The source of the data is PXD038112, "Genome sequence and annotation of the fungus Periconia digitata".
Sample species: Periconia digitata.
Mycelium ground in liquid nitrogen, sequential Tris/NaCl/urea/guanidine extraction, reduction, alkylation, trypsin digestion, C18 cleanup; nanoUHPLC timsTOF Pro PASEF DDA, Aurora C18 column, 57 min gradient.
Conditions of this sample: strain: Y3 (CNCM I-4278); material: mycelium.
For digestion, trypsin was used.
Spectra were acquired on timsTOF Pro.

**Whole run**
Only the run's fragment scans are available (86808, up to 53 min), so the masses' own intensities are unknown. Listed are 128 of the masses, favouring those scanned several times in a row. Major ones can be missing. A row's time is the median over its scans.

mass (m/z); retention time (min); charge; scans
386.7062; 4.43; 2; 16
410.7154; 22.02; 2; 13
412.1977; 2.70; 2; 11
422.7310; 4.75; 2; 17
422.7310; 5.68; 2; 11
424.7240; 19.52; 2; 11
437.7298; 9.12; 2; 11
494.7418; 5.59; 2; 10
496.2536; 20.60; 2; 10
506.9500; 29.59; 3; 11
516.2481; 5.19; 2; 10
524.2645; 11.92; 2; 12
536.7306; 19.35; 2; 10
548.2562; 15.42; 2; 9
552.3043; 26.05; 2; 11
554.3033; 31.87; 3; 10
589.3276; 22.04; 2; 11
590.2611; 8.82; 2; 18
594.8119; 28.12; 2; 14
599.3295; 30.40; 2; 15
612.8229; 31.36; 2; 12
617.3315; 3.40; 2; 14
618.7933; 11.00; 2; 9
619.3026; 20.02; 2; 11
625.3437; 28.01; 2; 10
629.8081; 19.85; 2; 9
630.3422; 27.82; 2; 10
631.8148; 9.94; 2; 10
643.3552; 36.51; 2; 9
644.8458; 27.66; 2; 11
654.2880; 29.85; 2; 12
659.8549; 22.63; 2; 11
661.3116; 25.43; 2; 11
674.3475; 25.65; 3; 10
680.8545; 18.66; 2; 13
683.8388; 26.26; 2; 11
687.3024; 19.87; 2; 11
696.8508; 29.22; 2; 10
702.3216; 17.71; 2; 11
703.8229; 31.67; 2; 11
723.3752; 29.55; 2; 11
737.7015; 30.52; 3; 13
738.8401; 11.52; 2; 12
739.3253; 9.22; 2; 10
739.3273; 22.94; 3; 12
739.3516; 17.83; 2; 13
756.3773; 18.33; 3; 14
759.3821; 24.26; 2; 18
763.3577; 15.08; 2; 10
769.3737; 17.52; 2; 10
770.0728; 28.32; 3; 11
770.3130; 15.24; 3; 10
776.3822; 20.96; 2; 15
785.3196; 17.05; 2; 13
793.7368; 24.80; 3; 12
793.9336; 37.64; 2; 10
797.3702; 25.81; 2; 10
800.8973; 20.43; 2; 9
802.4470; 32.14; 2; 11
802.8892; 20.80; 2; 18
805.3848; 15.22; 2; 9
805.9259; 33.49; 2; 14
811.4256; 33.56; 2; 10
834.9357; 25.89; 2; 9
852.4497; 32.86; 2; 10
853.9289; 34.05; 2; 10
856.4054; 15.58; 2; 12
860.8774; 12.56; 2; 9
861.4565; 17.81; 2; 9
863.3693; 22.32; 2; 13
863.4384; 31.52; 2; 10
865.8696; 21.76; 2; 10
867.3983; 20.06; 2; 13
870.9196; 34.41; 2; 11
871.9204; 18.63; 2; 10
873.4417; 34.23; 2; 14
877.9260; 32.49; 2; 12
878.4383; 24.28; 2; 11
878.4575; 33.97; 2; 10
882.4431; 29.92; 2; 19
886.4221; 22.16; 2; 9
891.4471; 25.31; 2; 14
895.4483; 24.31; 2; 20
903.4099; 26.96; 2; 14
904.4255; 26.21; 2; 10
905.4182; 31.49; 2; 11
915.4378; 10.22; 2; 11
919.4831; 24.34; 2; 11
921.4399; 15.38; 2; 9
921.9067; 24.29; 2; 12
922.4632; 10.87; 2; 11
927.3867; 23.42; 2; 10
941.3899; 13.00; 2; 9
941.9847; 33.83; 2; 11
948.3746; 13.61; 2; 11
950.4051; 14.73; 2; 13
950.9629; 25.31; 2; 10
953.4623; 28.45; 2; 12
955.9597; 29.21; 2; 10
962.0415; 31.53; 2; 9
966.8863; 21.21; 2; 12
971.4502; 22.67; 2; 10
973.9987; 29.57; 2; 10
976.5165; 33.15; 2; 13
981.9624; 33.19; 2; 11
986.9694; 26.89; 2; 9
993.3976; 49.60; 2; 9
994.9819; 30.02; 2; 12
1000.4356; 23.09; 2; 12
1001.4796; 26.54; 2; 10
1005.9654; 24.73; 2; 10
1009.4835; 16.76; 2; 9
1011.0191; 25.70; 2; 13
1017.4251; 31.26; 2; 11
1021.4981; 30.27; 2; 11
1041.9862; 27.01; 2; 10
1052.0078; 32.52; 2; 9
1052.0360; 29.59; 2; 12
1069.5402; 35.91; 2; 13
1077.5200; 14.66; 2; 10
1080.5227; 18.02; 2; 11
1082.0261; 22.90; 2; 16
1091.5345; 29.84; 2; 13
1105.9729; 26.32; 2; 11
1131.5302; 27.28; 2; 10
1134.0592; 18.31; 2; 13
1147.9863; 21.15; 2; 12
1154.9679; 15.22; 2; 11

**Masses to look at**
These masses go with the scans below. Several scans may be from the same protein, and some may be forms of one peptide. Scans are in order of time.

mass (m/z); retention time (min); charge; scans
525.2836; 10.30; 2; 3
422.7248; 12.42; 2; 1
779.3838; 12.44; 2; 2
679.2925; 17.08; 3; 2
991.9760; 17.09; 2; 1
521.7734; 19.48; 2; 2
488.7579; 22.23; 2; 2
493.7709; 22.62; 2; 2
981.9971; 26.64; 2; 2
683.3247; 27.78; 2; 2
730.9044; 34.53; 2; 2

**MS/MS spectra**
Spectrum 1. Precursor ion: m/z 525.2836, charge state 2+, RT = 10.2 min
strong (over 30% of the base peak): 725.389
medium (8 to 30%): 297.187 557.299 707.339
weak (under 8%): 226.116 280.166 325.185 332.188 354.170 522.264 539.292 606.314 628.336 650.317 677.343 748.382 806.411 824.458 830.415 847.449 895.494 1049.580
Candidate: PGAVDTPPPAK
Estimated confidence: 45%
Also possible: nothing close
Protein: UspA domain-containing protein (PDIGIT_LOCUS13176, A0A9W4XQ02), if the peptide is right
Fragment annotation: 226.12 [b(3)]; 325.19 [b(4)]; 725.39 [y(7)]; 824.46 [y(8)]; 895.49 [y(9)]

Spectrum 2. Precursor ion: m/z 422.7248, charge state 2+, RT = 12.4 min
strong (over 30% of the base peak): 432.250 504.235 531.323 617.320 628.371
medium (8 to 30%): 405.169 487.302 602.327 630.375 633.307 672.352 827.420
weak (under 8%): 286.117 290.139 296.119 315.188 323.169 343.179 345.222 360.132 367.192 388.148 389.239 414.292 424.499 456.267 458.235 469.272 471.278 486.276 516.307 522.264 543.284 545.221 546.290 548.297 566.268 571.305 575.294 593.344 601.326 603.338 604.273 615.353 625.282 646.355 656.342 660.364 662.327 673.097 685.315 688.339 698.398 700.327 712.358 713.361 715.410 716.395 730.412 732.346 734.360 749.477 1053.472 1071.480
Candidate: ESPVSGLR
Estimated confidence: 85%
Also possible: nothing close
Protein: NAD-dependent epimerase/dehydratase domain-containing protein (PDIGIT_LOCUS3236, A0A9W4XFV8)
Fragment annotation: 296.12 [b(3)-H2O]; 345.22 [y(3)]; 432.25 [y(4)]; 531.32 [y(5)]; 628.37 [y(6)]; 715.41 [y(7)]

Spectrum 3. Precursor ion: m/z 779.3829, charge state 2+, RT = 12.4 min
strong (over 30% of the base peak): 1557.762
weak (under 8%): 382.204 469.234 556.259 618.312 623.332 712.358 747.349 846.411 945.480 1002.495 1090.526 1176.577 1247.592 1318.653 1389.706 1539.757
Candidate: PAAAASSGVVESESAPK
Estimated confidence: 99%
Also possible: nothing close
Protein: UspA domain-containing protein (PDIGIT_LOCUS13176, A0A9W4XQ02)
Fragment annotation: 382.20 [b(5)]; 469.23 [b(6)]; 556.26 [b(7)]; 618.31 [y(6)]; 712.36 [b(9)]; 747.35 [y(7)]; 846.41 [y(8)]; 945.48 [y(9)]; 1002.50 [y(10)]; 1176.58 [y(12)]; 1247.59 [y(13)]; 1318.65 [y(14)]; 1389.71 [y(15)]; 1557.76 [p]

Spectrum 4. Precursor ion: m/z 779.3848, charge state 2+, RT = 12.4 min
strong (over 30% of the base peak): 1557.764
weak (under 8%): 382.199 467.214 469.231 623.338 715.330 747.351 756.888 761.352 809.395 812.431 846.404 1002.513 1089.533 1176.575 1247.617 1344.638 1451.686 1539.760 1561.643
The same precursor as scan 3 and at about the same time. The peaks in common include scan 3's y(7), y(8), y(10), y(12) and y(13).
Candidate: PAAAASSGVVESESAPK
Estimated confidence: 90%
Also possible: nothing close
Protein: UspA domain-containing protein (PDIGIT_LOCUS13176, A0A9W4XQ02)
Fragment annotation: 747.35 [y(7)]; 846.40 [y(8)]; 1002.51 [y(10)]; 1089.53 [y(11)]; 1176.58 [y(12)]; 1247.62 [y(13)]

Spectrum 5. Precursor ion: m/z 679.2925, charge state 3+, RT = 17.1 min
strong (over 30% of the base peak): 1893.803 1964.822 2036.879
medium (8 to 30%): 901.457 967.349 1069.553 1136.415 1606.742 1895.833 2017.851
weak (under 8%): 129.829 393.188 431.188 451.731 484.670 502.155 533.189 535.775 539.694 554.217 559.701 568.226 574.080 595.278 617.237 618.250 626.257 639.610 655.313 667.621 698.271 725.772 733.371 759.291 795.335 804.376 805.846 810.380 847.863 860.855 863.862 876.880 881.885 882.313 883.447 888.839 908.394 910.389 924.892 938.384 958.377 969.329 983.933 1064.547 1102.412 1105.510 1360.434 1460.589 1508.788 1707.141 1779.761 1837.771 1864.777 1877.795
Candidate: AAGGSSPSAVEPAPASEQEIK and an iron(III) ion in place of three protons (+52.911 Da), position not fixed by the fragments
Estimated confidence: 40%
Also possible: nothing close
Protein: UspA domain-containing protein (PDIGIT_LOCUS13176, A0A9W4XQ02), if the peptide is right
Fragment annotation: 431.19 [b(6)]; 626.26 [y(11)²⁺]; 733.37 [y(6)]; 883.45 [y(8)-H2O]; 901.46 [y(8)]; 910.39 [y(18)-NH3²⁺]; 1069.55 [y(10)]; 1779.76 [y(17)]; 1893.80 [y(19)]

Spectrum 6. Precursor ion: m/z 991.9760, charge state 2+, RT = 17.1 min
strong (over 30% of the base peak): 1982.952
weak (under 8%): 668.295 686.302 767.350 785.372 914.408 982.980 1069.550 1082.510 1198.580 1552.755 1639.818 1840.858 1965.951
Candidate: AAGGSSPSAVEPAPASEQEIK
Estimated confidence: 90%
Also possible: nothing close
Protein: UspA domain-containing protein (PDIGIT_LOCUS13176, A0A9W4XQ02)
Fragment annotation: 668.30 [b(9)-H2O]; 686.30 [b(9)]; 767.35 [b(10)-H2O]; 785.37 [b(10)]; 914.41 [b(11)]; 982.98 [p-H2O²⁺]; 1069.55 [y(10)]; 1082.51 [b(13)]; 1198.58 [y(11)]; 1552.76 [y(15)]; 1639.82 [y(16)]; 1840.86 [y(19)]; 1982.95 [p]

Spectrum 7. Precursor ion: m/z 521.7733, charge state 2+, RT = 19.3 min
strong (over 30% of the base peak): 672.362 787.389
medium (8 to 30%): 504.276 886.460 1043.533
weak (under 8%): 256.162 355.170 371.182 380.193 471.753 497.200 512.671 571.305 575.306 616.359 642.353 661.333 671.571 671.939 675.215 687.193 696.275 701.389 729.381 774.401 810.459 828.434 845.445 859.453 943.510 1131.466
Candidate: GVVDPASIER
Estimated confidence: 99%
Also possible: nothing close
Protein: NAD-dependent epimerase/dehydratase domain-containing protein (PDIGIT_LOCUS3236, A0A9W4XFV8)
Fragment annotation: 256.16 [b(3)]; 504.28 [y(4)]; 575.31 [y(5)]; 672.36 [y(6)]; 787.39 [y(7)]; 886.46 [y(8)]

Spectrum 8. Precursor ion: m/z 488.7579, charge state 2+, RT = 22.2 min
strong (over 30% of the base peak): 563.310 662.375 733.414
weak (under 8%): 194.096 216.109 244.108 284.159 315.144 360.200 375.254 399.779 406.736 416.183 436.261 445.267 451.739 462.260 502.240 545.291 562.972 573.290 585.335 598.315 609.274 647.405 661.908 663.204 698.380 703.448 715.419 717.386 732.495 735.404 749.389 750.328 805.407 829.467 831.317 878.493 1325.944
Candidate: GWAVTSISR
Estimated confidence: 99%
Also possible: nothing close
Protein: NAD-dependent epimerase/dehydratase domain-containing protein (PDIGIT_LOCUS3236, A0A9W4XFV8)
Fragment annotation: 216.11 [a(2)]; 244.11 [b(2)]; 315.14 [b(3)]; 451.74 [y(8)-NH3²⁺]; 462.26 [y(4)]; 545.29 [y(5)-H2O]; 563.31 [y(5)]; 662.38 [y(6)]; 715.42 [y(7)-H2O]; 733.41 [y(7)]

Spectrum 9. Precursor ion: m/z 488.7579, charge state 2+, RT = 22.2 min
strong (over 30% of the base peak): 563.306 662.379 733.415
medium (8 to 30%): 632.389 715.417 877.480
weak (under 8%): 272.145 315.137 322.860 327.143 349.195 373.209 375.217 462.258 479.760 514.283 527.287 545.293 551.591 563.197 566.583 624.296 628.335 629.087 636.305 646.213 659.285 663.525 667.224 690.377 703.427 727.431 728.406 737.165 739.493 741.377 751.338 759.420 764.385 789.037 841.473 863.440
Same precursor as scan 8 and at about the same time. Recurring here: scan 8's y(4), y(5), y(6) and y(7).
Candidate: GWAVTSISR
Estimated confidence: 90%
Also possible: nothing close
Protein: NAD-dependent epimerase/dehydratase domain-containing protein (PDIGIT_LOCUS3236, A0A9W4XFV8)
Fragment annotation: 462.26 [y(4)]; 479.76 [p-H2O²⁺]; 563.31 [y(5)]; 662.38 [y(6)]; 715.42 [y(7)-H2O]; 733.42 [y(7)]

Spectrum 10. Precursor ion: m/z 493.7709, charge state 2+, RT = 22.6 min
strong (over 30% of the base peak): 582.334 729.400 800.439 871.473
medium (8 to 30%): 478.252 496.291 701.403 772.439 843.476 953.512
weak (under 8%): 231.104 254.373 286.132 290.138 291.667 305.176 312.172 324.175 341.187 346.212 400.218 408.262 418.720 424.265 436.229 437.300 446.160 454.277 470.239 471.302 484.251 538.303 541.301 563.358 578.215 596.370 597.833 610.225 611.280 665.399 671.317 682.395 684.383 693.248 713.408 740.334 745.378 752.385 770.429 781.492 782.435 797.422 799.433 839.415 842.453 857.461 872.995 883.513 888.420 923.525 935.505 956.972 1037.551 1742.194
Candidate: RPSIQFAAP
Estimated confidence: 95%
Also possible: nothing close
Protein: UspA domain-containing protein (PDIGIT_LOCUS13176, A0A9W4XQ02)
Fragment annotation: 291.67 [b(5)²⁺]; 341.19 [b(3)]; 454.28 [b(4)]; 582.33 [b(5)]; 701.40 [a(6)]; 729.40 [b(6)]; 772.44 [a(7)]; 782.44 [b(7)-H2O]; 800.44 [b(7)]; 843.48 [a(8)]; 871.47 [b(8)]

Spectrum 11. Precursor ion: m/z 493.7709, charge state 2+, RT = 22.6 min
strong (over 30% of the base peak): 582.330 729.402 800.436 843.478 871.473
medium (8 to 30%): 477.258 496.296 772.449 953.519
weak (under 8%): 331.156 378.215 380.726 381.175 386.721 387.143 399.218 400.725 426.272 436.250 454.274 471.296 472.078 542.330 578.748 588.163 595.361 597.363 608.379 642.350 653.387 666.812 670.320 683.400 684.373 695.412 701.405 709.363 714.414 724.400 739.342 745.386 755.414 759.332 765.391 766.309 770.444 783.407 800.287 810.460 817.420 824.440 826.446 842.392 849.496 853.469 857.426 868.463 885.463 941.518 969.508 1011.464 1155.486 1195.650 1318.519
The same precursor as scan 10 and at about the same time. Recurring here: scan 10's b(4), b(5), b(6), b(7) and b(8).
Candidate: RPSIQFAAP
Estimated confidence: 95%
Also possible: nothing close
Protein: UspA domain-containing protein (PDIGIT_LOCUS13176, A0A9W4XQ02)
Fragment annotation: 400.73 [b(7)²⁺]; 454.27 [b(4)]; 582.33 [b(5)]; 701.41 [a(6)]; 729.40 [b(6)]; 783.41 [b(7)-NH3]; 800.44 [b(7)]; 843.48 [a(8)]; 853.47 [b(8)-H2O]; 871.47 [b(8)]

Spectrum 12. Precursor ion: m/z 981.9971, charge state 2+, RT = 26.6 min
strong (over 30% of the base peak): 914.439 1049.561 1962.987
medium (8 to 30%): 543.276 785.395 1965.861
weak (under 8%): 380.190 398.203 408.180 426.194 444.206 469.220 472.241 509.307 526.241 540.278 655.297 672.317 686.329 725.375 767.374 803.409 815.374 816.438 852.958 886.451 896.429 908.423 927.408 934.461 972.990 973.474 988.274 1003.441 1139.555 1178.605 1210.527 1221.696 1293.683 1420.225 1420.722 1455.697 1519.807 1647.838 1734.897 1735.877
Candidate: EVSQVELEPGAVDTPPPAK
Estimated confidence: 99%
Also possible: nothing close
Protein: UspA domain-containing protein (PDIGIT_LOCUS13176, A0A9W4XQ02)
Fragment annotation: 426.19 [b(4)-H2O]; 444.21 [b(4)]; 509.31 [y(5)]; 526.24 [b(5)-NH3]; 543.28 [b(5)]; 655.30 [b(6)-NH3]; 672.32 [b(6)]; 725.38 [y(7)]; 785.40 [b(7)]; 886.45 [a(8)]; 896.43 [b(8)-H2O]; 914.44 [b(8)]; 972.99 [p-H2O²⁺]; 973.47 [p-NH3²⁺]; 1049.56 [y(11)]; 1139.56 [b(11)]; 1178.61 [y(12)]; 1420.72 [y(14)]; 1519.81 [y(15)]; 1647.84 [y(16)]; 1734.90 [y(17)]; 1962.99 [p]

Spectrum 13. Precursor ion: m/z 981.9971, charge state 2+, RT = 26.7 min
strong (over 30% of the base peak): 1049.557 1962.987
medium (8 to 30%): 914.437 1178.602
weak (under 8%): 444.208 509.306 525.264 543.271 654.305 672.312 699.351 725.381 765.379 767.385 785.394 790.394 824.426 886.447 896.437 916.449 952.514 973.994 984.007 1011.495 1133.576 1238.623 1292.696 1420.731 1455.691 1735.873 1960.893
The same precursor as scan 12 and at about the same time. Shared peaks include scan 12's b(6), b(7), b(8), y(5), y(7), y(11), y(12) and y(14).
Candidate: EVSQVELEPGAVDTPPPAK
Estimated confidence: 99%
Also possible: nothing close
Protein: UspA domain-containing protein (PDIGIT_LOCUS13176, A0A9W4XQ02)
Fragment annotation: 444.21 [b(4)]; 509.31 [y(5)]; 525.26 [b(5)-H2O]; 543.27 [b(5)]; 654.31 [b(6)-H2O]; 672.31 [b(6)]; 725.38 [y(7)]; 767.39 [b(7)-H2O]; 785.39 [b(7)]; 824.43 [y(16)²⁺]; 886.45 [a(8)]; 896.44 [b(8)-H2O]; 914.44 [b(8)]; 952.51 [y(10)]; 1011.50 [b(9)]; 1049.56 [y(11)]; 1178.60 [y(12)]; 1238.62 [b(12)]; 1420.73 [y(14)]; 1962.99 [p]

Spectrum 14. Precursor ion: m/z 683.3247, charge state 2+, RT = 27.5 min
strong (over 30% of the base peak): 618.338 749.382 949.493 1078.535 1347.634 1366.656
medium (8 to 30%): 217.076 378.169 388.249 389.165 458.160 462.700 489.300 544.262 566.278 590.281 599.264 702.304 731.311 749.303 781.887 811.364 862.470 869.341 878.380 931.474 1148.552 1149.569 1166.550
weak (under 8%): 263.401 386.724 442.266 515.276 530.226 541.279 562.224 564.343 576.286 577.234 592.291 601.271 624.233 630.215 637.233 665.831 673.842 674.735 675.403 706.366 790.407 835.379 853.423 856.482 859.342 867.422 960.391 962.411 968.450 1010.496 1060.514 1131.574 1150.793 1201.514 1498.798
Candidate: SEAESLMETIQK
Estimated confidence: 99%
Also possible: nothing close
Protein: UspA domain-containing protein (PDIGIT_LOCUS13176, A0A9W4XQ02)
Fragment annotation: 217.08 [b(2)]; 388.25 [y(3)]; 489.30 [y(4)]; 566.28 [y(10)-H2O²⁺]; 599.26 [b(6)-H2O]; 618.34 [y(5)]; 749.38 [y(6)]; 859.34 [b(8)-H2O]; 862.47 [y(7)]; 931.47 [y(8)-H2O]; 949.49 [y(8)]; 960.39 [b(9)-H2O]; 1060.51 [y(9)-H2O]; 1078.54 [y(9)]; 1131.57 [y(10)-H2O]; 1149.57 [y(10)]; 1201.51 [b(11)-H2O]

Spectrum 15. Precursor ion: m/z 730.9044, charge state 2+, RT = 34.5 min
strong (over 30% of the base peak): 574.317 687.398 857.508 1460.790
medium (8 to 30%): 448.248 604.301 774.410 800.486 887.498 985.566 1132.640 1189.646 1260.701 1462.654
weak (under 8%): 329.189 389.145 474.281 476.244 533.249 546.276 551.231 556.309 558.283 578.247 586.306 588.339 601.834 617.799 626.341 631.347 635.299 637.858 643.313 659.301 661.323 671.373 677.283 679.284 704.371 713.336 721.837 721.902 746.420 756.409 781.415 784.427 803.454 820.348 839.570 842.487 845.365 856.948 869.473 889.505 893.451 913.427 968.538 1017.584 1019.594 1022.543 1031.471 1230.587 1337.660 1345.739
Candidate: SLAGFQGLLPGSVSK
Estimated confidence: 99%
Also possible: nothing close
Protein: UspA domain-containing protein (PDIGIT_LOCUS13176, A0A9W4XQ02)
Fragment annotation: 476.24 [b(5)]; 556.31 [y(6)-H2O]; 574.32 [y(6)]; 586.31 [b(6)-H2O]; 604.30 [b(6)]; 643.31 [b(7)-H2O]; 661.32 [b(7)]; 687.40 [y(7)]; 721.90 [p-H2O²⁺]; 746.42 [a(8)]; 756.41 [b(8)-H2O]; 774.41 [b(8)]; 800.49 [y(8)]; 857.51 [y(9)]; 869.47 [b(9)-H2O]; 887.50 [b(9)]; 968.54 [y(10)-NH3]; 985.57 [y(10)]; 1132.64 [y(11)]; 1189.65 [y(12)]; 1260.70 [y(13)]

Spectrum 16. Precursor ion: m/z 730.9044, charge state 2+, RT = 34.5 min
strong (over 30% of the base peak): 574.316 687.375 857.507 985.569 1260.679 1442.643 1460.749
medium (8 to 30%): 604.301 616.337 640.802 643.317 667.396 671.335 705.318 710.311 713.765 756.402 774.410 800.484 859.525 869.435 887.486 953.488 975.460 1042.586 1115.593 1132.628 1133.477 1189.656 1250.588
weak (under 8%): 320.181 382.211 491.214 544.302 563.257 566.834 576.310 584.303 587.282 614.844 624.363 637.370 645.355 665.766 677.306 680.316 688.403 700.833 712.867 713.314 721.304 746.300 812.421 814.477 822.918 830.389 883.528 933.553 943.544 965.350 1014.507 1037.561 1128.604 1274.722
The same precursor as scan 15 and at about the same time. Shared peaks include scan 15's b(9), y(6), y(8), y(9), y(10), y(11), y(12) and y(13).
Candidate: SLAGFQGLLPGSVSK
Estimated confidence: 99%
Also possible: nothing close
Protein: UspA domain-containing protein (PDIGIT_LOCUS13176, A0A9W4XQ02)
Fragment annotation: 574.32 [y(6)]; 576.31 [a(6)]; 587.28 [b(6)-NH3]; 604.30 [b(6)]; 643.32 [b(7)-H2O]; 756.40 [b(8)-H2O]; 774.41 [b(8)]; 800.48 [y(8)]; 857.51 [y(9)]; 887.49 [b(9)]; 985.57 [y(10)]; 1115.59 [y(11)-NH3]; 1128.60 [b(12)]; 1132.63 [y(11)]; 1189.66 [y(12)]; 1260.68 [y(13)]

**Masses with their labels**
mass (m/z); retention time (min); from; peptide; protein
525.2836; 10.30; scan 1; PGAVDTPPPAK (only a guess); UspA domain-containing protein (A0A9W4XQ02), if the peptide is right
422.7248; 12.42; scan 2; ESPVSGLR; NAD-dependent epimerase/dehydratase domain-containing protein (A0A9W4XFV8)
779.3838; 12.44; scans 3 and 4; PAAAASSGVVESESAPK; UspA domain-containing protein (A0A9W4XQ02)
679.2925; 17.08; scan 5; AAGGSSPSAVEPAPASEQEIK, carrying an iron(III) ion in place of three protons (+52.911 Da) at an undetermined site (only a guess); UspA domain-containing protein (A0A9W4XQ02), if the peptide is right
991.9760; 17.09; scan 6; AAGGSSPSAVEPAPASEQEIK; UspA domain-containing protein (A0A9W4XQ02)
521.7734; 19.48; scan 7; GVVDPASIER; NAD-dependent epimerase/dehydratase domain-containing protein (A0A9W4XFV8)
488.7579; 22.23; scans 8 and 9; GWAVTSISR; NAD-dependent epimerase/dehydratase domain-containing protein (A0A9W4XFV8)
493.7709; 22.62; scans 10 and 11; RPSIQFAAP; UspA domain-containing protein (A0A9W4XQ02)
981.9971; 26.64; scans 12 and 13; EVSQVELEPGAVDTPPPAK; UspA domain-containing protein (A0A9W4XQ02)
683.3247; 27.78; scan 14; SEAESLMETIQK; UspA domain-containing protein (A0A9W4XQ02)
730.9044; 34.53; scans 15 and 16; SLAGFQGLLPGSVSK; UspA domain-containing protein (A0A9W4XQ02)

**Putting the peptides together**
- Scans 2, 7, 8 and 9: 3 peptides of NAD-dependent epimerase/dehydratase domain-containing protein (PDIGIT_LOCUS3236, A0A9W4XFV8). These scans cover residues 30-38, 103-110 and 277-286 of its 297 residues.
- Scans 3, 4, 6, 10, 11, 12, 13, 14, 15 and 16: 6 peptides of UspA domain-containing protein (PDIGIT_LOCUS13176, A0A9W4XQ02). These scans cover residues 42-50, 170-181, 224-238, 462-499 and 503-521 of its 572 residues. Scans 1 and 5 may belong here too.